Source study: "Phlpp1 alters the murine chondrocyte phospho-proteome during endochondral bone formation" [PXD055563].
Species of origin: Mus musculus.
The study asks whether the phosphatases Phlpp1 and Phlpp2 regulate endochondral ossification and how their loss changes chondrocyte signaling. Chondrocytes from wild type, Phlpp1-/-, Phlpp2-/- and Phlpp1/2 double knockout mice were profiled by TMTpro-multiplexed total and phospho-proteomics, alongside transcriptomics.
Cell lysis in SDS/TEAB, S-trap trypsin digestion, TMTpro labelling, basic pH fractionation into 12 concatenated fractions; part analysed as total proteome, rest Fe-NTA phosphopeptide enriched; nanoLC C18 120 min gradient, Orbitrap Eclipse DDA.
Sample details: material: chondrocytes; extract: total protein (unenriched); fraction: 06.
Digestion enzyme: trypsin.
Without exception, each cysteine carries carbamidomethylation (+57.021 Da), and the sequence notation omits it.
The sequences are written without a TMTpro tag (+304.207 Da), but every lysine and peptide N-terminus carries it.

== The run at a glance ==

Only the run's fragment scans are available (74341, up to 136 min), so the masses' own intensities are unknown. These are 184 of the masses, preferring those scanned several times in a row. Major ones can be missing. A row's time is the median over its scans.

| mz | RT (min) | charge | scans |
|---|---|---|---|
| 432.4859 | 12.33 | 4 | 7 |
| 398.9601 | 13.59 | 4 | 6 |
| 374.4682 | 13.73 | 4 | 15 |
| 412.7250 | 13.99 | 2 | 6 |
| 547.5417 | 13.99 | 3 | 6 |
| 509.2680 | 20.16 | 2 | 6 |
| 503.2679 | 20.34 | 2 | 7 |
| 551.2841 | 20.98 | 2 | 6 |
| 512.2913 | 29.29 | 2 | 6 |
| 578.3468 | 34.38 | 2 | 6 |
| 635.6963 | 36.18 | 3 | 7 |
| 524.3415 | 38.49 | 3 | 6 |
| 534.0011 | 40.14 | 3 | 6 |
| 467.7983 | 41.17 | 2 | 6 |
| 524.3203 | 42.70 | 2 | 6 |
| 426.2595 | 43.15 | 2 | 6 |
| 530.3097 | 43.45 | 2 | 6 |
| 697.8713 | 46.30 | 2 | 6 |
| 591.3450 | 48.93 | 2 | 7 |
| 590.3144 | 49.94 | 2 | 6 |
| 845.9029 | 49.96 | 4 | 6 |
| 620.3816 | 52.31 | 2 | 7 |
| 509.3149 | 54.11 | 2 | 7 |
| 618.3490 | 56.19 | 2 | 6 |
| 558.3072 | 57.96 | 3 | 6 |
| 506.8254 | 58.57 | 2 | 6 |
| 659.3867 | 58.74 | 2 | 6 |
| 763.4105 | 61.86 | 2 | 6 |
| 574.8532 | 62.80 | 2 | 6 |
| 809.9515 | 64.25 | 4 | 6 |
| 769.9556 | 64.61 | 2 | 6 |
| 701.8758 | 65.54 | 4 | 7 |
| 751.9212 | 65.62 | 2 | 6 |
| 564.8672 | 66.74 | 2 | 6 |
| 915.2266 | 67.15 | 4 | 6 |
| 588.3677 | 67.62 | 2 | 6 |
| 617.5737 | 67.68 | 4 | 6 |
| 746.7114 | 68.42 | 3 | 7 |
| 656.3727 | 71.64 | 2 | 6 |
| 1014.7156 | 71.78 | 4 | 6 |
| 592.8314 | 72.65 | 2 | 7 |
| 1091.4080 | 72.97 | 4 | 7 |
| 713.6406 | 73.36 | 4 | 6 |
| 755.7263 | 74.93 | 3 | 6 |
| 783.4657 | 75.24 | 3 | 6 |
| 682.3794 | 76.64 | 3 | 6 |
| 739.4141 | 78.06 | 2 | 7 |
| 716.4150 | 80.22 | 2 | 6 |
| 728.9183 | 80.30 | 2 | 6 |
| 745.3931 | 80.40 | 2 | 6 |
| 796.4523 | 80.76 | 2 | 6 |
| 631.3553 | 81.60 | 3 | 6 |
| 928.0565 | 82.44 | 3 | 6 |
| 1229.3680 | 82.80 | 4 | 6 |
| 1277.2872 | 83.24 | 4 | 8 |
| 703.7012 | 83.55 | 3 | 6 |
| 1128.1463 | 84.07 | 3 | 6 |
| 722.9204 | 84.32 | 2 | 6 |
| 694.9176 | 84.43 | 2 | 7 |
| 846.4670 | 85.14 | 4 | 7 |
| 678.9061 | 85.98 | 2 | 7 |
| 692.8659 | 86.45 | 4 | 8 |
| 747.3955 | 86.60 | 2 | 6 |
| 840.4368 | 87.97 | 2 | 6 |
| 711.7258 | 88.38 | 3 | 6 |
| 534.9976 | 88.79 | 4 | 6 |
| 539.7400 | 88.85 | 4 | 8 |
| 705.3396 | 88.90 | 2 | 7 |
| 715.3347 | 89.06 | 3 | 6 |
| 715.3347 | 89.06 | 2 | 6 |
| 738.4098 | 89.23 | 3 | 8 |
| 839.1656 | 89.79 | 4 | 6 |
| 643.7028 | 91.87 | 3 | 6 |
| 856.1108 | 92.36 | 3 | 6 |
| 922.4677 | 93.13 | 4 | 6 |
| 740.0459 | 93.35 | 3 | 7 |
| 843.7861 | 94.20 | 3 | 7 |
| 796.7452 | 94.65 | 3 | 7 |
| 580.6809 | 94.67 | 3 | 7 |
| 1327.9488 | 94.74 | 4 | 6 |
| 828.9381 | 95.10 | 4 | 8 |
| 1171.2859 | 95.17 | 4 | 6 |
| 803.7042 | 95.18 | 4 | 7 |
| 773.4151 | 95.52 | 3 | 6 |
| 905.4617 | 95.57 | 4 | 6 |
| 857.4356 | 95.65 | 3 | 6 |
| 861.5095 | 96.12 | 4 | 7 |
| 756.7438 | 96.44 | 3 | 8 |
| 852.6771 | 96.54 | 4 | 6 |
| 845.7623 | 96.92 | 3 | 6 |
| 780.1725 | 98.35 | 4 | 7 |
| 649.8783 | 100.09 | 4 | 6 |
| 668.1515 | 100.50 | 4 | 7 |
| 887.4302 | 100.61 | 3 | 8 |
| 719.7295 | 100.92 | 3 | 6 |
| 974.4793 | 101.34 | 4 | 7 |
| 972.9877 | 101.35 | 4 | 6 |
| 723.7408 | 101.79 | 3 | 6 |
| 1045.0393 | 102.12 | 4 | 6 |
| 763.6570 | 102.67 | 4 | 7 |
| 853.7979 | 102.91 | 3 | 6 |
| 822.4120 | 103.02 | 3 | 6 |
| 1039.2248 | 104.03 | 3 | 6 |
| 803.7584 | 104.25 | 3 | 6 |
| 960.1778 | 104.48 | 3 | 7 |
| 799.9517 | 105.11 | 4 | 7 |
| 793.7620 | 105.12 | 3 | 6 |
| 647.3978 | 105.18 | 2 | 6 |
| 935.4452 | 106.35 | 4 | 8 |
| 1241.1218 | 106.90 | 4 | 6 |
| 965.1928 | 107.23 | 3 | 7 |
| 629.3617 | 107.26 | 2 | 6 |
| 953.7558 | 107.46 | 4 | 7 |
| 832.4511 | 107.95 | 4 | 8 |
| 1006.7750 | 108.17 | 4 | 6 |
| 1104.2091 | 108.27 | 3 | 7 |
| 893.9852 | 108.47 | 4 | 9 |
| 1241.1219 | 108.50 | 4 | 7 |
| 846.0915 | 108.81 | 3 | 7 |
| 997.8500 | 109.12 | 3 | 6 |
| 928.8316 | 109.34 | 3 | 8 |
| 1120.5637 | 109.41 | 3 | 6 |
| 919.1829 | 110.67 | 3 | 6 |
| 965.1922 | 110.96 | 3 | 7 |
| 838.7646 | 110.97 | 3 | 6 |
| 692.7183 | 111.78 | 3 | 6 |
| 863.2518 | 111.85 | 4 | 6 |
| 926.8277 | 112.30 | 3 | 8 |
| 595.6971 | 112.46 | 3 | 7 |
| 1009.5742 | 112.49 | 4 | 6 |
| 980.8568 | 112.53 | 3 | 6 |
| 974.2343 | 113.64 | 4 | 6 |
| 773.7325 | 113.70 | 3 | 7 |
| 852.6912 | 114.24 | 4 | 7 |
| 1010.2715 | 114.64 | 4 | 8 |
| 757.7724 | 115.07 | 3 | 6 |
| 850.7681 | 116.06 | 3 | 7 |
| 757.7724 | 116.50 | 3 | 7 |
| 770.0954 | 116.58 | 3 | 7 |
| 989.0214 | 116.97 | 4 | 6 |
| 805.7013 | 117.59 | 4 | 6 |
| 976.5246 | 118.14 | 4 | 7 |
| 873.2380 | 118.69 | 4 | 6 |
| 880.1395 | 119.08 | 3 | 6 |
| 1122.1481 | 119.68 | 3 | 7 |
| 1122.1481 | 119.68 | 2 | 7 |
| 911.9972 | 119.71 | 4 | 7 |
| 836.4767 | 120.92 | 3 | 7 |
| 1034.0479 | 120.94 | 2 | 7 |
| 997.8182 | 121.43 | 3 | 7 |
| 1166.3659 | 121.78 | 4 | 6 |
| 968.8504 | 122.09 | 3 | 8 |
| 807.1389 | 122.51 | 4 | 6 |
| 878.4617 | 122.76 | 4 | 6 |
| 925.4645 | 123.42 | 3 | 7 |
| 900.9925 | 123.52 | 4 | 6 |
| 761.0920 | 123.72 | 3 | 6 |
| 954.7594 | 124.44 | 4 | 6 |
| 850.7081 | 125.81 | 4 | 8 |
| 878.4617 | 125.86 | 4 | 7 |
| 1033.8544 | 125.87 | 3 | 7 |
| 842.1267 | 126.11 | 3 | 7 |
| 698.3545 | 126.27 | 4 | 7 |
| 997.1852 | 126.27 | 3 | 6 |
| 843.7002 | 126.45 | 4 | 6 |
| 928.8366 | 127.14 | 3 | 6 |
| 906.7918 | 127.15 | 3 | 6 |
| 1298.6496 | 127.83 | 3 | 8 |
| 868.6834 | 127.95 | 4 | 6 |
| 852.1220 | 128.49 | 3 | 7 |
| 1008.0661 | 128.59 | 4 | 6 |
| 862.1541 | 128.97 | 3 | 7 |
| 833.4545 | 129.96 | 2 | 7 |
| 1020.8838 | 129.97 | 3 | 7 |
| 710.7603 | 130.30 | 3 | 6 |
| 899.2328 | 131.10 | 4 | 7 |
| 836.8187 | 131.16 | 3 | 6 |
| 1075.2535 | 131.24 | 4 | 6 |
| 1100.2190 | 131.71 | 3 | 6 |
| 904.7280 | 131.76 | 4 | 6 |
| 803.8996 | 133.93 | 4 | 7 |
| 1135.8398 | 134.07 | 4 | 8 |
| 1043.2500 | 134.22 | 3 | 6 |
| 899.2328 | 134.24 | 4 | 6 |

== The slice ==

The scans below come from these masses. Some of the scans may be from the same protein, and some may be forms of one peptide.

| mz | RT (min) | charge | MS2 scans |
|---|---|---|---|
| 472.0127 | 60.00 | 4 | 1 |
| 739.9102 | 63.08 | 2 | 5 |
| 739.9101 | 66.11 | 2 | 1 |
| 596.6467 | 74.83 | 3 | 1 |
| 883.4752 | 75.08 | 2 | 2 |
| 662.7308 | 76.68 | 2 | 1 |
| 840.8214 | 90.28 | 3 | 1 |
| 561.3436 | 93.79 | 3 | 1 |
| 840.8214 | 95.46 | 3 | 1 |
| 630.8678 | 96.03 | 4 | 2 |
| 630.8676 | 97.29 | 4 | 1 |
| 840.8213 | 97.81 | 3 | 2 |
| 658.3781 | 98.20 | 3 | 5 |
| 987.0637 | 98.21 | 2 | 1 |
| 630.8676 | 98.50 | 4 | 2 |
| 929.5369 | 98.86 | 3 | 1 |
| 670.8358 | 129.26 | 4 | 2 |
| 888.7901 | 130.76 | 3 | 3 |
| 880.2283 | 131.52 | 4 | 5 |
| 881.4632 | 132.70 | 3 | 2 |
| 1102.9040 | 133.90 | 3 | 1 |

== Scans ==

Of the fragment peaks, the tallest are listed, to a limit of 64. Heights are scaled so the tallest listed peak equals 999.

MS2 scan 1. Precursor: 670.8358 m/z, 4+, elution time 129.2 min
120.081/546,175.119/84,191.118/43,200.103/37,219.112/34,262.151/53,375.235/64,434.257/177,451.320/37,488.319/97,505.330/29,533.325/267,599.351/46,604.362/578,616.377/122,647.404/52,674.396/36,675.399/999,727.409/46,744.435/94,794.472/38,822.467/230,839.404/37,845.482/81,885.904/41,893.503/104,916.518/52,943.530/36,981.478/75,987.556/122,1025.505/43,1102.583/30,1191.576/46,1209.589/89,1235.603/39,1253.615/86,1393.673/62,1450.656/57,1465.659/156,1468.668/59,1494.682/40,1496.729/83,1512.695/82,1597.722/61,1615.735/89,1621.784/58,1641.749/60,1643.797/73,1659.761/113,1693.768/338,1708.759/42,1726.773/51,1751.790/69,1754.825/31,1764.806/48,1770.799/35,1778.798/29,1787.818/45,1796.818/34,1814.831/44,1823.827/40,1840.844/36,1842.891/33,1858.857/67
Peak labels: 175.12: y(1) +R, 262.15: y(2) +S, 375.24: y(3) +L, 488.32: y(4) +L, 616.38: y(5) +Q, 744.44: y(6) +Q, 845.48: y(7) +T, 916.52: y(8) +A, 987.56: y(9) +A, 1102.58: y(10) +D, 1512.70: y(14), 1659.76: y(15) +F, 1787.82: y(16) +Q, 1858.86: y(17) +A, 434.26: b(1) +E, 533.33: b(2) +V, 604.36: b(3) +A, 675.40: b(4) +A, 822.47: b(5) +F, 893.50: b(6) +A, 1465.66: b(11), 1693.77: b(13) +LD, 1764.81: b(14) +A, 599.35: y(5)-17, 727.41: y(6)-17, 1494.68: y(14)-18, 1641.75: y(15)-18, 1770.80: y(16)-17, 885.90: y(16)-17(2+), 1840.84: y(17)-18, 505.33: a(2), 647.40: a(4), 794.47: a(5), 191.12: internal AF-28, 200.10: internal AQ, 219.11: internal AF, 120.08: imm(F)
Suggested sequence: EVAAFAQFGSDLDAATQQLLSR and a calcium ion in place of two protons (+37.947 Da), position not fixed by the fragments (confidence 0.90)
Protein: ATP synthase F(1) complex subunit alpha, mitochondrial (Atp5f1a, Q03265)

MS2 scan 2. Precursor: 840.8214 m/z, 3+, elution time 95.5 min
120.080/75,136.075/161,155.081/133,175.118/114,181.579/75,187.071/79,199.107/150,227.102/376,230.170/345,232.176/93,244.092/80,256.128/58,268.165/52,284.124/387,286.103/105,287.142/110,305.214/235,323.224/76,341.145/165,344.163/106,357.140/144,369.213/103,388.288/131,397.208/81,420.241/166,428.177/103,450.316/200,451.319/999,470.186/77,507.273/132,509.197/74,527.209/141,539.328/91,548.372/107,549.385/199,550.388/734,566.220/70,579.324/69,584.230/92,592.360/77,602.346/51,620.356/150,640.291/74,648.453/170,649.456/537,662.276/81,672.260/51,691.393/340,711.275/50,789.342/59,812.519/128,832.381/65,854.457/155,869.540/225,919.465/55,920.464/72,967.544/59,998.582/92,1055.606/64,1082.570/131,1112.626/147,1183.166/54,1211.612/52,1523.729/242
Peak labels: 451.32: y(1) +K, 420.24: b(1) +N(deam), 507.27: b(2) +S, 620.36: b(3) +I, 691.39: b(4) +A, 854.46: b(5) +Y, 967.54: b(6) +L, 1082.57: b(7) +D, 1211.61: b(8) +E, 998.58: y(13)-18(2+), 602.35: b(3)-18, 592.36: a(3), 136.08: imm(Y), 305.21: whole tag
Suggested sequence: N(deam)SIAYLDEAAGNLKK (confidence 0.99)
Protein: Collagen alpha-1(II) chain (Col2a1, P28481)

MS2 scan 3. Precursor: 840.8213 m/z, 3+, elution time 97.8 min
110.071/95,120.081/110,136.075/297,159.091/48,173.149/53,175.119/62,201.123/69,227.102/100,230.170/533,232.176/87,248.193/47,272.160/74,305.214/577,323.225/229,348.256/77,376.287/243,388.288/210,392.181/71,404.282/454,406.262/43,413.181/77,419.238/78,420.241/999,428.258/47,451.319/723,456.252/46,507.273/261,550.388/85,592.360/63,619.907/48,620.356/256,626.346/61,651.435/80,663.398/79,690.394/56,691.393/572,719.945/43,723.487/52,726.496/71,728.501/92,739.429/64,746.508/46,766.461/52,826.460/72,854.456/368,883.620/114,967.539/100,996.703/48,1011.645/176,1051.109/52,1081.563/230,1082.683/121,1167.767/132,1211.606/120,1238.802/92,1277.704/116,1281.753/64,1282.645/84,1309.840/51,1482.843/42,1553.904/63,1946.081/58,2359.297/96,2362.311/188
The same precursor as scan 2, but 2 min later. The peaks in common include that scan's b(1), b(2), b(3), b(4), b(5), b(6), b(8) and y(1).
Peak labels: 451.32: y(1) +K, 883.62: y(2) +K, 996.70: y(3) +L, 1167.77: y(5) +GN, 1238.80: y(6) +A, 619.91: y(6)(2+), 1309.84: y(7) +A, 719.95: y(8)(2+) +E, 1553.90: y(9) +D, 1051.11: y(14)(2+), 420.24: b(1) +N(deam), 507.27: b(2) +S, 620.36: b(3) +I, 691.39: b(4) +A, 854.46: b(5) +Y, 967.54: b(6) +L, 1211.61: b(8) +DE, 1282.65: b(9) +A, 592.36: a(3), 663.40: a(4), 826.46: a(5), 201.12: internal SI, 272.16: internal SIA, 392.18: internal YLD, 136.08: imm(Y), 305.21: whole tag
Suggested sequence: N(deam)SIAYLDEAAGNLKK (confidence 0.99)
Protein: Collagen alpha-1(II) chain (Col2a1, P28481)

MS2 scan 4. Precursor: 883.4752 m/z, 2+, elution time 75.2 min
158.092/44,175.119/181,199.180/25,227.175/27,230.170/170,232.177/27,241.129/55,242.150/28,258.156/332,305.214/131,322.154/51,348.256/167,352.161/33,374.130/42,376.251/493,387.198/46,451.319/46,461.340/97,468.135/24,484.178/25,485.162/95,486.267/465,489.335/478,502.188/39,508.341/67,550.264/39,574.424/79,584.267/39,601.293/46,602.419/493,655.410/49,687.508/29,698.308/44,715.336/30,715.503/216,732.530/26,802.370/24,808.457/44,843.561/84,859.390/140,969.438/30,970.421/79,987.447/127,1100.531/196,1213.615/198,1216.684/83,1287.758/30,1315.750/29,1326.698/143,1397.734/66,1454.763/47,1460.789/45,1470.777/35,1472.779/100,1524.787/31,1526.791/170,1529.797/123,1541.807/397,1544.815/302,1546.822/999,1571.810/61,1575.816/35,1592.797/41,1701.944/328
Peak labels: 175.12: y(1) +R, 322.15: y(2) +M(ox), 550.26: y(4) +VE, 376.25: b(1) +A, 489.34: b(2) +L, 602.42: b(3) +L, 715.50: b(4) +I, 843.56: b(5) +Q, 1216.68: b(9), 1315.75: b(10) +V, 158.09: y(1)-17, 258.16: y(2)-64, 387.20: y(3)-64, 486.27: y(4)-64, 601.29: y(5)-64, 715.34: y(6)-64, 802.37: y(7)-64, 859.39: y(8)-64, 987.45: y(9)-64, 1100.53: y(10)-64, 1213.62: y(11)-64, 1326.70: y(12)-64, 348.26: a(1), 461.34: a(2), 574.42: a(3), 687.51: a(4), 1287.76: a(10), 374.13: internal GSND, 305.21: whole tag
Suggested sequence: ALLIQGSNDVEM(ox)R (confidence 0.99)
Protein: Collagen alpha-1(II) chain (Col2a1, P28481)

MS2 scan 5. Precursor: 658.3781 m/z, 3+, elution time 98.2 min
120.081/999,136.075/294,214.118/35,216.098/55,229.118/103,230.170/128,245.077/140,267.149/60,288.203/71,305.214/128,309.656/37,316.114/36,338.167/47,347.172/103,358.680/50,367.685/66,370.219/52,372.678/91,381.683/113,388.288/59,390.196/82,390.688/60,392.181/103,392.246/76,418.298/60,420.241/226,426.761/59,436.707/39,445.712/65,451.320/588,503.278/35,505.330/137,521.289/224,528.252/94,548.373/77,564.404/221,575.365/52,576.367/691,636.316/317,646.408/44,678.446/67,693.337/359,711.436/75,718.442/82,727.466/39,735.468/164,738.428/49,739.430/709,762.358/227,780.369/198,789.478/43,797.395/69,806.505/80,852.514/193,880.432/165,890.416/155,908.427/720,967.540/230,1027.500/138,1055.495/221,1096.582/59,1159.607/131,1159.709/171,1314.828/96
Peak labels: 451.32: y(1) +K, 564.40: y(2) +L, 678.45: y(3) +N, 735.47: y(4) +G, 806.51: y(5) +A, 392.25: b(1) +S, 505.33: b(2) +I, 576.37: b(3) +A, 739.43: b(4) +Y, 852.51: b(5) +L, 967.54: b(6) +D, 1096.58: b(7) +E, 718.44: y(4)-17, 789.48: y(5)-17, 548.37: a(3), 711.44: a(4), 316.11: internal DEA, 392.18: internal YLD, 136.08: imm(Y), 305.21: whole tag
Suggested sequence: SIAYLDEAAGNLK (confidence 0.99)
Protein: Collagen alpha-1(II) chain (Col2a1, P28481)

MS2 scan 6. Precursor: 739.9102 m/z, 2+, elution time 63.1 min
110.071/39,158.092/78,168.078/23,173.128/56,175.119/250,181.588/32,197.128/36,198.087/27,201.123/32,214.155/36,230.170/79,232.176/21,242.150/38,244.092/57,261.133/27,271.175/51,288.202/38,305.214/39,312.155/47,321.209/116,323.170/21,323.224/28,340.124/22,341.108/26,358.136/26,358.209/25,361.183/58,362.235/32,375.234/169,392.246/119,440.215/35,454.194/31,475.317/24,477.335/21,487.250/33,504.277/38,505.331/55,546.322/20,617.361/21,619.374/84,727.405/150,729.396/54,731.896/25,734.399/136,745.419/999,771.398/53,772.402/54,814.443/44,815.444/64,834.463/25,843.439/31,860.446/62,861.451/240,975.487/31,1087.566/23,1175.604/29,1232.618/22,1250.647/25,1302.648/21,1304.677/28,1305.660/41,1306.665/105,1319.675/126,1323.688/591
Peak labels: 175.12: y(1) +R, 288.20: y(2) +I, 375.23: y(3) +S, 504.28: y(4) +E, 617.36: y(5) +I, 745.42: y(6) +Q, 860.45: y(7) +N(deam), 1087.57: y(9) +LN, 392.25: b(1) +S, 505.33: b(2) +L, 619.37: b(3) +N, 734.40: b(4) +N(deam), 158.09: y(1)-17, 271.18: y(2)-17, 358.21: y(3)-17, 487.25: y(4)-17, 727.41: y(6)-18, 477.34: a(2), 173.13: internal SI-28, 201.12: internal SI, 214.16: internal QI-28, 242.15: internal QI, 244.09: internal N(deam)Q, 358.14: internal NN(deam)Q, 305.21: whole tag
Suggested sequence: SLNN(deam)QIESIR (confidence 0.99)
Protein: Collagen alpha-1(II) chain (Col2a1, P28481)

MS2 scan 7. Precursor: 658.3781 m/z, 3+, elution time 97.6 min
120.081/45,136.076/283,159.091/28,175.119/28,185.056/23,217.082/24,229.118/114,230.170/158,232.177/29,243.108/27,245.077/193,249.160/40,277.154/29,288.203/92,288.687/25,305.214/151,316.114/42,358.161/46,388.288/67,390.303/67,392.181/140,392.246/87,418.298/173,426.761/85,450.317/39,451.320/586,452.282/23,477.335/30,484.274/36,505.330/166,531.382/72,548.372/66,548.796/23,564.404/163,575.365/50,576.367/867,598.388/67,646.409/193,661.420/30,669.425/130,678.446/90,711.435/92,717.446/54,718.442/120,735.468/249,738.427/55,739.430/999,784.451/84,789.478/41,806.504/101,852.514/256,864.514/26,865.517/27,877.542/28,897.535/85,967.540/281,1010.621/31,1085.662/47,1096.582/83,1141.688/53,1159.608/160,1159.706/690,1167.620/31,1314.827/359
Same precursor as scan 5. Recurring here: that scan's b(5), b(6), b(7), y(1), y(2), y(3), y(4) and y(5).
Peak labels: 451.32: y(1) +K, 564.40: y(2) +L, 678.45: y(3) +N, 735.47: y(4) +G, 806.50: y(5) +A, 877.54: y(6) +A, 392.25: b(1) +S, 505.33: b(2) +I, 576.37: b(3) +A, 739.43: b(4) +Y, 852.51: b(5) +L, 967.54: b(6) +D, 1096.58: b(7) +E, 1167.62: b(8) +A, 661.42: y(3)-17, 718.44: y(4)-17, 789.48: y(5)-17, 477.34: a(2), 548.37: a(3), 711.44: a(4), 217.08: internal DE-28, 229.12: internal LD, 243.11: internal AGN, 245.08: internal DE, 249.16: internal YL-28, 277.15: internal YL, 316.11: internal DEA, 358.16: internal LDE, 392.18: internal YLD, 136.08: imm(Y), 305.21: whole tag
Suggested sequence: SIAYLDEAAGNLK (confidence 0.99)
Protein: Collagen alpha-1(II) chain (Col2a1, P28481)

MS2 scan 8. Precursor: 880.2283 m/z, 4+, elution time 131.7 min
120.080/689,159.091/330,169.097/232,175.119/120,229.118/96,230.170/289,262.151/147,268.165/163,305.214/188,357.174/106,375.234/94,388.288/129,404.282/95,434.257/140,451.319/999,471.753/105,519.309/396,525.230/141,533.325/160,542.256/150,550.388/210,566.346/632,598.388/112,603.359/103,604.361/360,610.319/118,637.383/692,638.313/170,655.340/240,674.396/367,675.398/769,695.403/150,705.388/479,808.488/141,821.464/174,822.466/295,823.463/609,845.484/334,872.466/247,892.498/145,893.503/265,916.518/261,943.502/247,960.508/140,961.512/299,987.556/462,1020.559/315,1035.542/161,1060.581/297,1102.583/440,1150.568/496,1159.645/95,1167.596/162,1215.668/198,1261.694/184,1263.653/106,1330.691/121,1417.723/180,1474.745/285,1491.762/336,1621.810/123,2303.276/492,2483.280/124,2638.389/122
Peak labels: 175.12: y(1) +R, 262.15: y(2) +S, 375.23: y(3) +L, 845.48: y(7), 916.52: y(8) +A, 987.56: y(9) +A, 1102.58: y(10) +D, 1215.67: y(11) +L, 1330.69: y(12) +D, 1417.72: y(13) +S, 1474.75: y(14) +G, 1621.81: y(15) +F, 120.08: imm(F), 305.21: whole tag
Suggested sequence: LELAQYREVAAFAQFGSDLDAATQQLLSR at M+2 (confidence 0.85)
Protein: ATP synthase F(1) complex subunit alpha, mitochondrial (Atp5f1a, Q03265)

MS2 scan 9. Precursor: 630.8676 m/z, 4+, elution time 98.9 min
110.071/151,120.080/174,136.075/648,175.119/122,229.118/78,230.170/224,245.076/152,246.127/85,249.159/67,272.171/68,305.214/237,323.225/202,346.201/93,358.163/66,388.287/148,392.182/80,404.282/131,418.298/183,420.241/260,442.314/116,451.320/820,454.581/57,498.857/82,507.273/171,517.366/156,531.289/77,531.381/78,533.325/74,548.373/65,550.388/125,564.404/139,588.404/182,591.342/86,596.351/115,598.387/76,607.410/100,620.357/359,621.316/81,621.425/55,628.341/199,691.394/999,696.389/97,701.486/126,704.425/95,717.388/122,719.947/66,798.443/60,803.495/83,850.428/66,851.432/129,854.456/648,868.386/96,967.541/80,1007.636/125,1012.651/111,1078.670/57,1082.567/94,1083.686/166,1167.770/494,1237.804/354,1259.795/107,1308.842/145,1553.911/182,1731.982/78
Same neutral mass as scan 3, at another charge. Recurring here: that scan's b(3), b(4), b(5), b(6), y(1), y(5), y(8)(2+) and y(9).
Peak labels: 451.32: y(1) +K, 442.31: y(2)(2+) +K, 498.86: y(3)(2+) +L, 1167.77: y(5) +GN, 719.95: y(8)(2+) +EAA, 1553.91: y(9) +D, 420.24: b(1) +N(deam), 507.27: b(2) +S, 620.36: b(3) +I, 691.39: b(4) +A, 854.46: b(5) +Y, 967.54: b(6) +L, 1082.57: b(7) +D, 229.12: internal LD, 245.08: internal DE, 358.16: internal LDE, 392.18: internal YLD, 136.08: imm(Y), 305.21: whole tag
Suggested sequence: N(deam)SIAYLDEAAGNLKK (confidence 0.99)
Protein: Collagen alpha-1(II) chain (Col2a1, P28481)

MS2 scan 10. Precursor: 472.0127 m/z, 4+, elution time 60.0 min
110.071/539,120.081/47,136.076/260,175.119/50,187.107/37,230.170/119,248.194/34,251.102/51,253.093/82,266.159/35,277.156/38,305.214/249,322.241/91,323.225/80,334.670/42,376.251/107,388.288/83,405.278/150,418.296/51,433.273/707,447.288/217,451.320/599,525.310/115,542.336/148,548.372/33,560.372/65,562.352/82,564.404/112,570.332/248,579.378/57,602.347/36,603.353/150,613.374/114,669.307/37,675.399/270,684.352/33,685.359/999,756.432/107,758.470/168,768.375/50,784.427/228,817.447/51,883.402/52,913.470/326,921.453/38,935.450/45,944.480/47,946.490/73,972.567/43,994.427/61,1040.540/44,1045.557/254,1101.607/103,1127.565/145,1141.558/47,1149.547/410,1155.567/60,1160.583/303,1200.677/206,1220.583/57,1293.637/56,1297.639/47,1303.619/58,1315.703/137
Peak labels: 451.32: y(1) +K, 564.40: y(2) +L, 972.57: y(6), 1101.61: y(7) +E, 1200.68: y(8) +V, 1315.70: y(9) +D, 433.27: b(1) +Q, 570.33: b(2) +H, 685.36: b(3) +D, 784.43: b(4) +V, 913.47: b(5) +E, 1149.55: b(7) +VD(na), 1220.58: b(8) +A, 277.16: b(2)-17(2+), 334.67: b(3)-17(2+), 1303.62: b(9)-18, 405.28: a(1), 542.34: a(2), 756.43: a(4), 253.09: internal HD, 110.07: imm(H), 305.21: whole tag
Suggested sequence: QHDVEVDATLK with a sodium ion in place of a proton (+21.982 Da); the site is not settled (confidence 0.90)
Protein: Collagen alpha-1(II) chain (Col2a1, P28481)

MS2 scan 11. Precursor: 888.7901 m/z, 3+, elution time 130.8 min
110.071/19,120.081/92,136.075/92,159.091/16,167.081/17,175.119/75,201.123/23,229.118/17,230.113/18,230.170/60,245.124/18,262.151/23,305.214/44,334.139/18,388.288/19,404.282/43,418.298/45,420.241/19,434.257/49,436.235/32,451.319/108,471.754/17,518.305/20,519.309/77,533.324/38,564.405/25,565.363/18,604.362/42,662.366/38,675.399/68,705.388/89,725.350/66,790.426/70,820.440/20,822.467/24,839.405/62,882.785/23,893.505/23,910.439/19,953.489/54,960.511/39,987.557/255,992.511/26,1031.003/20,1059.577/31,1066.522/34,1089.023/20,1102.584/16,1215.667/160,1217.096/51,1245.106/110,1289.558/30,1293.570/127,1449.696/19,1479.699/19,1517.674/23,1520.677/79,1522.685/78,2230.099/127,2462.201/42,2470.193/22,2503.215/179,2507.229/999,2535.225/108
Against scan 1, this peptide measures about 15.97 Da lighter. Shared peaks include scan 1's b(3), b(4), b(5), b(6), y(1), y(2), y(9) and y(10). Moved by the same mass: that scan's b(11) to 1449.70.
Peak labels: 175.12: y(1) +R, 262.15: y(2) +S, 987.56: y(9), 1102.58: y(10) +D, 1215.67: y(11) +L, 1031.00: y(19)(2+), 1066.52: y(20)(2+) +A, 434.26: b(1) +E, 533.32: b(2) +V, 604.36: b(3) +A, 675.40: b(4) +A, 822.47: b(5) +F, 893.51: b(6) +A, 1449.70: b(11), 245.12: y(2)-17, 1479.70: y(14)-17, 882.79: precursor-18(3+), 120.08: imm(F), 305.21: whole tag
Suggested sequence: EVAAFAQFGSDLDAATQQLLSR, carrying a sodium ion in place of a proton (+21.982 Da) at an undetermined site (confidence 0.90)
Protein: ATP synthase F(1) complex subunit alpha, mitochondrial (Atp5f1a, Q03265)

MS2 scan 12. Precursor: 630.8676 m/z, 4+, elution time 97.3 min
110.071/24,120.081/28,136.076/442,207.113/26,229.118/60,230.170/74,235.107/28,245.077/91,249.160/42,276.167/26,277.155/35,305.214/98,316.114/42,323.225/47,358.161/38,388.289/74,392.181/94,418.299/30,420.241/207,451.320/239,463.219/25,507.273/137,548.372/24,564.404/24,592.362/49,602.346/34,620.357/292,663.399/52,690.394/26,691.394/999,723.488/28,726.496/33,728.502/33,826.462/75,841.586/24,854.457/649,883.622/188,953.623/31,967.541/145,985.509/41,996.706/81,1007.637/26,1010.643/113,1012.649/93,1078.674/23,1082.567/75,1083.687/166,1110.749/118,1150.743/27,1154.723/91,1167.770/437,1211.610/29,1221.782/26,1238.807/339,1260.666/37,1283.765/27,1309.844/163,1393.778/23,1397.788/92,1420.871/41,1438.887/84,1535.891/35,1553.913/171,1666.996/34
The same precursor as scan 9, but 2 min earlier. Shared peaks include that scan's b(3), b(4), b(5), b(6), b(7), y(1), y(5) and y(9).
Peak labels: 451.32: y(1) +K, 883.62: y(2) +K, 996.71: y(3) +L, 1110.75: y(4) +N, 1167.77: y(5) +G, 1238.81: y(6) +A, 1309.84: y(7) +A, 1438.89: y(8) +E, 1553.91: y(9) +D, 1667.00: y(10) +L, 420.24: b(1) +N(deam), 507.27: b(2) +S, 620.36: b(3) +I, 691.39: b(4) +A, 854.46: b(5) +Y, 967.54: b(6) +L, 1082.57: b(7) +D, 1211.61: b(8) +E, 1150.74: y(5)-17, 1221.78: y(6)-17, 1420.87: y(8)-18, 1535.89: y(9)-18, 602.35: b(3)-18, 592.36: a(3), 663.40: a(4), 826.46: a(5), 207.11: internal AY-28, 229.12: internal LD, 235.11: internal AY, 245.08: internal DE, 249.16: internal YL-28, 277.16: internal YL, 316.11: internal DEA, 358.16: internal LDE, 392.18: internal YLD, 463.22: internal AYLD, 136.08: imm(Y), 305.21: whole tag
Suggested sequence: N(deam)SIAYLDEAAGNLKK (confidence 0.99)
Protein: Collagen alpha-1(II) chain (Col2a1, P28481)

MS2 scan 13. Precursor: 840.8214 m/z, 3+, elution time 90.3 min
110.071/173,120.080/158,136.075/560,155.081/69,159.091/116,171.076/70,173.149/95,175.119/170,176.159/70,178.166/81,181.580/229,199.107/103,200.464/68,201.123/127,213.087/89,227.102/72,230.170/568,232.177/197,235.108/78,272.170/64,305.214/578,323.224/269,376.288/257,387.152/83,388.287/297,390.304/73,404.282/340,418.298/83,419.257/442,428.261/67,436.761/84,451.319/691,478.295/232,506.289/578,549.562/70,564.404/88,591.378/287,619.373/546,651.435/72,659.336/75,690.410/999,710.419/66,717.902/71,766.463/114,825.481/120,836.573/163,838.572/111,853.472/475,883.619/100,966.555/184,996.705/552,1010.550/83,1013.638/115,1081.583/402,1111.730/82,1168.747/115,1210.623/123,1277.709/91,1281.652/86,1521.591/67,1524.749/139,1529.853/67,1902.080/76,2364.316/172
Same precursor as scan 3, but 7 min earlier. A modification may sit on another residue here, which would move the fragments between the two sites. Recurring here: that scan's y(1), y(2) and y(3).
Peak labels: 451.32: y(1) +K, 883.62: y(2) +K, 996.71: y(3) +L, 1111.73: y(4) +N(deam), 1168.75: y(5) +G, 1902.08: y(12), 419.26: b(1) +N, 506.29: b(2) +S, 619.37: b(3) +I, 690.41: b(4) +A, 853.47: b(5) +Y, 966.56: b(6) +L, 1081.58: b(7) +D, 1210.62: b(8) +E, 1281.65: b(9) +A, 1524.75: b(12) +AGN(deam), 825.48: y(10)-18(2+), 478.30: a(2), 591.38: a(3), 201.12: internal SI, 235.11: internal AY, 387.15: internal DEAA, 136.08: imm(Y), 305.21: whole tag
Suggested sequence: NSIAYLDEAAGN(deam)LKK (confidence 0.99)
Protein: Collagen alpha-1(II) chain (Col2a1, P28481)

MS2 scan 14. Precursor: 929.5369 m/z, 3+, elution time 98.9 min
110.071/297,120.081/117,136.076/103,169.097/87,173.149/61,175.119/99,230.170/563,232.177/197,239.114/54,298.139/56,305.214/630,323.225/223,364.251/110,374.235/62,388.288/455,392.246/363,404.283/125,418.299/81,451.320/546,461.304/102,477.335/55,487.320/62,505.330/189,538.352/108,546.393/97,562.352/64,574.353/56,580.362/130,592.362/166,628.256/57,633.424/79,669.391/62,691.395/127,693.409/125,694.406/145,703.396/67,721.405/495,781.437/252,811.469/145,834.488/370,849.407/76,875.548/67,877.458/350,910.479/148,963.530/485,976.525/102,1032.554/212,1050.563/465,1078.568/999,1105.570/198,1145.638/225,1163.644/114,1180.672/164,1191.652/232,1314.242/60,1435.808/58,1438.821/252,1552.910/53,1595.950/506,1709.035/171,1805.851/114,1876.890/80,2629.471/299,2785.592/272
Peak labels: 451.32: y(1) +K, 580.36: y(2) +E, 694.41: y(3) +N, 781.44: y(4) +S, 910.48: y(5) +E, 1078.57: y(7) +PA, 1191.65: y(8) +L, 392.25: b(1) +S, 505.33: b(2) +L, 592.36: b(3) +S, 721.41: b(4) +E, 834.49: b(5) +L, 963.53: b(6) +E, 1050.56: b(7) +S, 1163.64: b(8) +L, 1595.95: b(9) +K, 1709.04: b(10) +L, 562.35: y(2)-18, 487.32: b(2)-18, 574.35: b(3)-18, 703.40: b(4)-18, 1032.55: b(7)-18, 1145.64: b(8)-18, 364.25: a(1), 477.34: a(2), 693.41: a(4), 169.10: internal PA, 298.14: internal PAE, 546.39: internal LK, 628.26: internal PAESNE, 633.42: internal SLK, 305.21: whole tag
Suggested sequence: SLSELESLKLPAESNEK (confidence 0.99)
Protein: Oxysterol-binding protein 1 (Osbp, Q3B7Z2)

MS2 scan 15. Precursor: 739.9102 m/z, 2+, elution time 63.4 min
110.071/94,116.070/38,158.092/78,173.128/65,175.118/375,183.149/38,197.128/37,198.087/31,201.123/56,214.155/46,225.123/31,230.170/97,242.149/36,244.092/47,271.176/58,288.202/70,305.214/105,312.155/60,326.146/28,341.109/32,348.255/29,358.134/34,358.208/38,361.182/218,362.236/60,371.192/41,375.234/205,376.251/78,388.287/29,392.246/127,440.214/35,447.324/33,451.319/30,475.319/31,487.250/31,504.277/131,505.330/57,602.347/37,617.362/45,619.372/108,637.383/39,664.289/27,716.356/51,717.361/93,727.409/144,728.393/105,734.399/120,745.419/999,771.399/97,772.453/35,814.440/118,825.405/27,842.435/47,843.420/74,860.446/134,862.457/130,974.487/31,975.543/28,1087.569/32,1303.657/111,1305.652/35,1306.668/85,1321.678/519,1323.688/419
Same precursor as scan 6 and at about the same time. Shared peaks include that scan's y(1), y(2), y(3), y(4), y(5), y(6), y(7) and y(9).
Peak labels: 175.12: y(1) +R, 288.20: y(2) +I, 375.23: y(3) +S, 504.28: y(4) +E, 617.36: y(5) +I, 745.42: y(6) +Q, 860.45: y(7) +N(deam), 974.49: y(8) +N, 1087.57: y(9) +L, 392.25: b(1) +S, 505.33: b(2) +L, 619.37: b(3) +N, 734.40: b(4) +N(deam), 862.46: b(5) +Q, 975.54: b(6) +I, 158.09: y(1)-17, 271.18: y(2)-17, 358.21: y(3)-17, 487.25: y(4)-17, 727.41: y(6)-18, 728.39: y(6)-17, 842.44: y(7)-18, 843.42: y(7)-17, 602.35: b(3)-17, 173.13: internal SI-28, 201.12: internal SI, 214.16: internal QI-28, 242.15: internal QI, 244.09: internal N(deam)Q, 358.13: internal NN(deam)Q, 371.19: internal QIE, 305.21: whole tag
Suggested sequence: SLNN(deam)QIESIR (confidence 0.99)
Protein: Collagen alpha-1(II) chain (Col2a1, P28481)

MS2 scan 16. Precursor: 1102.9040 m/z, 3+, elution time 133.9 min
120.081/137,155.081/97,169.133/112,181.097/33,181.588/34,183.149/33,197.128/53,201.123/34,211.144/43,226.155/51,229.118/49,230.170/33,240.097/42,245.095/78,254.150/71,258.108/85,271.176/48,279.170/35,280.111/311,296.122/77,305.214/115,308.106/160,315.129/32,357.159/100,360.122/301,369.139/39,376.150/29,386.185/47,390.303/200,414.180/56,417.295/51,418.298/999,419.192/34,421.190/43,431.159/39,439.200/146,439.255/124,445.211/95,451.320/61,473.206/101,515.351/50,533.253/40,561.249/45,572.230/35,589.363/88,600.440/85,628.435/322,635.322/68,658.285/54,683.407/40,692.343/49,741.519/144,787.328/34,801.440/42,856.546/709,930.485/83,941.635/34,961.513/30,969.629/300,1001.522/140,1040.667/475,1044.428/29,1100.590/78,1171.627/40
Peak labels: 279.17: y(2) +FL, 439.20: y(3) +C, 635.32: y(5) +PV, 692.34: y(6) +G, 418.30: b(1) +L, 515.35: b(2) +P, 628.44: b(3) +I, 741.52: b(4) +I, 856.55: b(5) +D, 969.63: b(6) +I, 1040.67: b(7) +A, 421.19: y(3)-18, 390.30: a(1), 600.44: a(3), 941.64: a(6), 155.08: internal GP, 169.13: internal PV-28, 183.15: internal PI-28, 197.13: internal PV, 201.12: internal ID-28, 211.14: internal PI, 229.12: internal ID, 240.10: internal EQ-18, 245.10: internal PM(ox), 254.15: internal GPV, 258.11: internal EQ, 280.11: internal CF-28, 308.11: internal CF, 315.13: internal GGAE, 357.16: internal PVC, 360.12: internal PM(ox)D, 414.18: internal GPVC, 419.19: internal FGVD, 431.16: internal APM(ox)D, 439.26: internal PIID, 473.21: internal PM(ox)DI, 120.08: imm(F), 305.21: whole tag
Suggested sequence: LPIIDIAPM(ox)DIGGAEQEFGVDIGPVCFL (confidence 0.90)
Protein: Collagen alpha-1(II) chain (Col2a1, P28481)

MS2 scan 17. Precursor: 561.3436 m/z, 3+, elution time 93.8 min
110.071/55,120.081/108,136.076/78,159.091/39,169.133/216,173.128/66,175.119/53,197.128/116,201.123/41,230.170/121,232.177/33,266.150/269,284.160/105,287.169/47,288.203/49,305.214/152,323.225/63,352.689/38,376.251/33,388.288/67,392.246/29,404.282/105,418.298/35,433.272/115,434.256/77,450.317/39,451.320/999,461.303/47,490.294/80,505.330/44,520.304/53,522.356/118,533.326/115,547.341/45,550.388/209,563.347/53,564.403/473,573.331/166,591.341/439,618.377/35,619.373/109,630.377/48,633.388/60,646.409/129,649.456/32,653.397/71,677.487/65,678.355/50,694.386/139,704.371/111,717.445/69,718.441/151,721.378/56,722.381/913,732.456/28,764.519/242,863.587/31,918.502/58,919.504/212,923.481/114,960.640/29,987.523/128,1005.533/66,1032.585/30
Peak labels: 451.32: y(1) +K, 564.40: y(2) +L, 677.49: y(3) +L, 764.52: y(4) +S, 863.59: y(5) +V, 960.64: y(6) +P, 433.27: b(1) +Q, 490.29: b(2) +G, 591.34: b(3) +T, 722.38: b(4) +M, 918.50: b(6) +PV, 1005.53: b(7) +S, 573.33: b(3)-18, 704.37: b(4)-18, 987.52: b(7)-18, 563.35: a(3), 694.39: a(4), 169.13: internal PV-28, 173.13: internal SL-28, 197.13: internal PV, 201.12: internal SL, 266.15: internal PVS-18, 284.16: internal PVS, 305.21: whole tag
Suggested sequence: QGTMPVSLLK (confidence 0.99)
Protein: Nucleoporin Nup43 (Nup43, P59235)

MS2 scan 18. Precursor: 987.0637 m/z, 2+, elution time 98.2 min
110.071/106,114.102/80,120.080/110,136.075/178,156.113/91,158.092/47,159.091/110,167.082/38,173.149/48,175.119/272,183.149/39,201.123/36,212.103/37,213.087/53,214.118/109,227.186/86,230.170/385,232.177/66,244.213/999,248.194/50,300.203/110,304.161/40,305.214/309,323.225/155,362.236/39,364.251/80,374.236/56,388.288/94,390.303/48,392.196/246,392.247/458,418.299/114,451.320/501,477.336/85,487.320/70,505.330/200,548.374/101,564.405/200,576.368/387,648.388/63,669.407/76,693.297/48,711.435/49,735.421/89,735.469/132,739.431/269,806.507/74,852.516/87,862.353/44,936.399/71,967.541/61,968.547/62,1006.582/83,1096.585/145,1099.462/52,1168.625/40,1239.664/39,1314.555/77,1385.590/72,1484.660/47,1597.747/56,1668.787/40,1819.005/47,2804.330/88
The same neutral mass as scan 5, at another charge and at about the same time. Recurring here: that scan's b(4), b(5), b(6), b(7), y(1), y(2), y(4) and y(5).
Peak labels: 451.32: y(1) +K, 564.41: y(2) +L, 735.47: y(4) +GN, 806.51: y(5) +A, 1006.58: y(7) +EA, 392.25: b(1) +S, 505.33: b(2) +I, 576.37: b(3) +A, 739.43: b(4) +Y, 852.52: b(5) +L, 967.54: b(6) +D, 1096.59: b(7) +E, 487.32: b(2)-18, 364.25: a(1), 477.34: a(2), 548.37: a(3), 711.44: a(4), 136.08: imm(Y), 305.21: whole tag, 968.55: b(6) 13C
Suggested sequence: SIAYLDEAAGNLK (confidence 0.99)
Protein: Collagen alpha-1(II) chain (Col2a1, P28481)

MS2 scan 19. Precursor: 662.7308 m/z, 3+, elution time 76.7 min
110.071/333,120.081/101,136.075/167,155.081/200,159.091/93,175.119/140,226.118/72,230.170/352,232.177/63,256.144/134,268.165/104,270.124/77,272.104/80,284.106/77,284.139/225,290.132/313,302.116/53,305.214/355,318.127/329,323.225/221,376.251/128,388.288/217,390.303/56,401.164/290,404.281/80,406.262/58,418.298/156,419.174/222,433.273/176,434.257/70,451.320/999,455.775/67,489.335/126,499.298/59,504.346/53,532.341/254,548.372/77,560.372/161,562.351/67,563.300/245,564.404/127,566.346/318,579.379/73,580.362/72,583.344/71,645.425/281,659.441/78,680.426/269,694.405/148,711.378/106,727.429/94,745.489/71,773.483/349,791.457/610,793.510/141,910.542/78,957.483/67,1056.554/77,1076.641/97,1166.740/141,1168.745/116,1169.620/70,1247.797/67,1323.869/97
Peak labels: 451.32: y(1) +K, 579.38: y(2) +Q, 680.43: y(3) +T, 793.51: y(4) +I, 1076.64: y(6) +PW, 433.27: b(1) +Q, 532.34: b(2) +V, 645.43: b(3) +L, 773.48: b(4) +Q, 910.54: b(5) +H, 455.78: b(5)(2+), 562.35: y(2)-17, 504.35: a(2), 745.49: a(4), 110.07: imm(H), 159.09: imm(W), 305.21: whole tag
Suggested sequence: QVLQHPWITQK (confidence 0.99)
Protein: Ribosomal protein S6 kinase alpha-1 (Rps6ka1, P18653)

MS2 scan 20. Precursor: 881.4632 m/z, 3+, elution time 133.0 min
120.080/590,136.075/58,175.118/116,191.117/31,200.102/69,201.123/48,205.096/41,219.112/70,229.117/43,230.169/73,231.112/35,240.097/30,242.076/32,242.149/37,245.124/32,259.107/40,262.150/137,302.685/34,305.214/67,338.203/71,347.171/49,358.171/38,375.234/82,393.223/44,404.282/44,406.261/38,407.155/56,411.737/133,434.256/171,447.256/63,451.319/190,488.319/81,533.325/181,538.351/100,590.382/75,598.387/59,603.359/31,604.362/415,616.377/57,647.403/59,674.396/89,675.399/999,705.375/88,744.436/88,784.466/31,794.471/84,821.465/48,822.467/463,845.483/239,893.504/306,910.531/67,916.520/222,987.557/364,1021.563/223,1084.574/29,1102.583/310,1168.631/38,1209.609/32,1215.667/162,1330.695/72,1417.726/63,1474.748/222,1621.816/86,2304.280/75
Compared with scan 11, this peptide measures about 21.98 Da lighter. Shared peaks include that scan's b(4), b(5), b(6), y(1), y(2), y(9), y(10) and y(11).
Peak labels: 175.12: y(1) +R, 262.15: y(2) +S, 375.23: y(3) +L, 488.32: y(4) +L, 616.38: y(5) +Q, 744.44: y(6) +Q, 845.48: y(7) +T, 916.52: y(8) +A, 987.56: y(9) +A, 1102.58: y(10) +D, 1215.67: y(11) +L, 1330.70: y(12) +D, 1417.73: y(13) +S, 1474.75: y(14) +G, 1621.82: y(15) +F, 434.26: b(1) +E, 533.33: b(2) +V, 604.36: b(3) +A, 675.40: b(4) +A, 822.47: b(5) +F, 893.50: b(6) +A, 1021.56: b(7) +Q, 1168.63: b(8) +F, 245.12: y(2)-17, 1084.57: y(10)-18, 406.26: a(1), 647.40: a(4), 794.47: a(5), 191.12: internal AF-28, 200.10: internal AQ, 201.12: internal LS, 205.10: internal FG, 219.11: internal AF, 229.12: internal DL, 242.15: internal QL, 347.17: internal FAQ, 358.17: internal TQQ, 407.16: internal FGSD, 120.08: imm(F), 305.21: whole tag
Suggested sequence: EVAAFAQFGSDLDAATQQLLSR (confidence 0.99)
Protein: ATP synthase F(1) complex subunit alpha, mitochondrial (Atp5f1a, Q03265)

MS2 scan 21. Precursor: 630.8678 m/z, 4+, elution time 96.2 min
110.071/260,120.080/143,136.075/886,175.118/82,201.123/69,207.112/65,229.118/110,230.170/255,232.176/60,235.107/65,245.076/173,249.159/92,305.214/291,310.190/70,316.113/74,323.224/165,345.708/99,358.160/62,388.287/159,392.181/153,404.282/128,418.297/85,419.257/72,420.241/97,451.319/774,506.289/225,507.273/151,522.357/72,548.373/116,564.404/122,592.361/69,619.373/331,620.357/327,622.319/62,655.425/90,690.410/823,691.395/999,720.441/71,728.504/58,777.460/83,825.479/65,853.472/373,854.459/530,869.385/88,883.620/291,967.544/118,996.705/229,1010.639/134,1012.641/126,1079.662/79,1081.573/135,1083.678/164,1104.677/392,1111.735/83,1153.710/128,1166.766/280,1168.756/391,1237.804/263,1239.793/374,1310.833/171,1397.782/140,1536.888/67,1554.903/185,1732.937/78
The same neutral mass as scan 3, at another charge, but 2 min earlier. A modification may sit on another residue here, which would move the fragments between the two sites. Shared peaks include scan 3's y(1), y(2) and y(3).
Peak labels: 451.32: y(1) +K, 883.62: y(2) +K, 996.71: y(3) +L, 1111.74: y(4) +N(deam), 1168.76: y(5) +G, 1239.79: y(6) +A, 1310.83: y(7) +A, 720.44: y(8)(2+) +E, 1554.90: y(9) +D, 419.26: b(1) +N, 506.29: b(2) +S, 619.37: b(3) +I, 690.41: b(4) +A, 853.47: b(5) +Y, 1536.89: y(9)-18, 825.48: a(5), 201.12: internal SI, 207.11: internal AY-28, 229.12: internal LD, 235.11: internal AY, 245.08: internal DE, 316.11: internal DEA, 358.16: internal LDE, 392.18: internal YLD, 136.08: imm(Y), 305.21: whole tag
Suggested sequence: NSIAYLDEAAGN(deam)LKK (confidence 0.99)
Protein: Collagen alpha-1(II) chain (Col2a1, P28481)

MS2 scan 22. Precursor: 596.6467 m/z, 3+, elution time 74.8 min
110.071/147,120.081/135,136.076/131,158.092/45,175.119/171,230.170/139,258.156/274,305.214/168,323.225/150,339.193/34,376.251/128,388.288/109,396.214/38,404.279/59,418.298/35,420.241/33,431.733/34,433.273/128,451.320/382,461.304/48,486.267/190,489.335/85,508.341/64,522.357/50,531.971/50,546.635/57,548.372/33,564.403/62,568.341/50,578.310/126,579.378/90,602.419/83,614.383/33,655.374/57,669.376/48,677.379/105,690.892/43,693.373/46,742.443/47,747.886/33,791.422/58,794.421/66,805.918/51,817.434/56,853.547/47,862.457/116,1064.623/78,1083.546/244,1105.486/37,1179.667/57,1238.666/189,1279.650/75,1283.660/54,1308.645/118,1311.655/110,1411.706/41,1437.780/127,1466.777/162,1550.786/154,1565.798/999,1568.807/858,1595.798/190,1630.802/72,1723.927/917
Peak labels: 175.12: y(1) +R, 376.25: b(1) +A, 489.34: b(2) +L, 602.42: b(3) +L, 1238.67: b(9), 1466.78: b(11) +VE, 158.09: y(1)-17, 258.16: y(2)-64, 486.27: y(4)-64, 1595.80: b(12)-18, 305.21: whole tag
Suggested sequence: ALLIQGSNDVEM(ox)R plus a sodium ion in place of a proton (+21.982 Da), site not determined (confidence 0.40)
Protein: Collagen alpha-1(II) chain (Col2a1, P28481), if the peptide is right

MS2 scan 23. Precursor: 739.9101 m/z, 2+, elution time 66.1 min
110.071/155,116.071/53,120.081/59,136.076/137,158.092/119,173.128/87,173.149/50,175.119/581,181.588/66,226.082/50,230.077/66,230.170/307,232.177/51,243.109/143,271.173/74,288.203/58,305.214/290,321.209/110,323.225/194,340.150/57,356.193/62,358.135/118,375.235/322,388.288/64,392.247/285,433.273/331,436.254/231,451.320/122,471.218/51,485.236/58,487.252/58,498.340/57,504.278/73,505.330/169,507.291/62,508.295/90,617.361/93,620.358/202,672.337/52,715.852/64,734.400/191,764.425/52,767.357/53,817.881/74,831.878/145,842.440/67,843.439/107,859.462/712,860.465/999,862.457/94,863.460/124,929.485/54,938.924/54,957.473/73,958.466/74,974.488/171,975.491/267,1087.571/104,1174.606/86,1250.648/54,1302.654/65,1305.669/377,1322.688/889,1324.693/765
The same precursor as scan 6, but 3 min later. A modification may sit on another residue here, which would move the fragments between the two sites. Shared peaks include that scan's b(2), b(4), y(1), y(2), y(3), y(4), y(5) and y(9).
Peak labels: 175.12: y(1) +R, 288.20: y(2) +I, 375.24: y(3) +S, 504.28: y(4) +E, 617.36: y(5) +I, 859.46: y(7) +NQ, 974.49: y(8) +N(deam), 1087.57: y(9) +L, 392.25: b(1) +S, 505.33: b(2) +L, 620.36: b(3) +N(deam), 734.40: b(4) +N, 862.46: b(5) +Q, 158.09: y(1)-17, 271.17: y(2)-17, 487.25: y(4)-17, 842.44: y(7)-17, 356.19: internal NQI, 358.14: internal N(deam)NQ, 471.22: internal LN(deam)NQ, 485.24: internal NQIE, 305.21: whole tag
Suggested sequence: SLN(deam)NQIESIR (confidence 0.99)
Protein: Collagen alpha-1(II) chain (Col2a1, P28481)

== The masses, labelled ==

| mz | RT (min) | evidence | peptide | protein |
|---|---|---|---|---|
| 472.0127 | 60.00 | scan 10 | QHDVEVDATLK, carrying a sodium ion in place of a proton (+21.982 Da) at an undetermined site | Col2a1 |
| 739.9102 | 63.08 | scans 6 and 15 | SLNN(deam)QIESIR | Col2a1 |
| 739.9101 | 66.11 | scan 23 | SLN(deam)NQIESIR | Col2a1 |
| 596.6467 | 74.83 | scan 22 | ALLIQGSNDVEM(ox)R + a sodium ion in place of a proton (+21.982 Da) (site open) (only a guess) | Col2a1, if the peptide is right |
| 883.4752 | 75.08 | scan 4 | ALLIQGSNDVEM(ox)R | Col2a1 |
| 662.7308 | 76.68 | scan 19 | QVLQHPWITQK | Rps6ka1 |
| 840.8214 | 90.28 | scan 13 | NSIAYLDEAAGN(deam)LKK | Col2a1 |
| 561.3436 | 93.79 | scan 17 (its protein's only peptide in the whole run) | QGTMPVSLLK | Nup43 (rests on one peptide) |
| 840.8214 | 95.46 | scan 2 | N(deam)SIAYLDEAAGNLKK | Col2a1 |
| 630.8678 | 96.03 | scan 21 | NSIAYLDEAAGN(deam)LKK | Col2a1 |
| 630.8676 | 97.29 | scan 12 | N(deam)SIAYLDEAAGNLKK | Col2a1 |
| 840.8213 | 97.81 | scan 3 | N(deam)SIAYLDEAAGNLKK | Col2a1 |
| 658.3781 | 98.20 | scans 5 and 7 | SIAYLDEAAGNLK | Col2a1 |
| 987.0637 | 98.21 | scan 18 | SIAYLDEAAGNLK | Col2a1 |
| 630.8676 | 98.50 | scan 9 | N(deam)SIAYLDEAAGNLKK | Col2a1 |
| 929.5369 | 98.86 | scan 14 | SLSELESLKLPAESNEK | Osbp |
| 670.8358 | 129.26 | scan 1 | EVAAFAQFGSDLDAATQQLLSR with a calcium ion in place of two protons (+37.947 Da) (unlocalised) | Atp5f1a |
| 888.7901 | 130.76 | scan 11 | EVAAFAQFGSDLDAATQQLLSR and a sodium ion in place of a proton (+21.982 Da), position not fixed by the fragments | Atp5f1a |
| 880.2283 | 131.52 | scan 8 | LELAQYREVAAFAQFGSDLDAATQQLLSR at M+2 | Atp5f1a |
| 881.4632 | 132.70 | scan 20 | EVAAFAQFGSDLDAATQQLLSR | Atp5f1a |
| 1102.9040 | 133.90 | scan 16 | LPIIDIAPM(ox)DIGGAEQEFGVDIGPVCFL | Col2a1 |

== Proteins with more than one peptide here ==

- Scans 1, 8, 11 and 20: 2 peptides of ATP synthase F(1) complex subunit alpha, mitochondrial (Atp5f1a, Q03265). These scans cover residues 435-463 of its 553 residues.
- Scans 2, 3, 4, 5, 6, 7, 9, 10, 12, 13, 15, 16, 18, 21 and 23: 6 peptides of Collagen alpha-1(II) chain (Col2a1, P28481). These scans cover residues 1250-1270, 1395-1422 and 1460-1487 of its 1487 residues. Scan 22 may belong here too.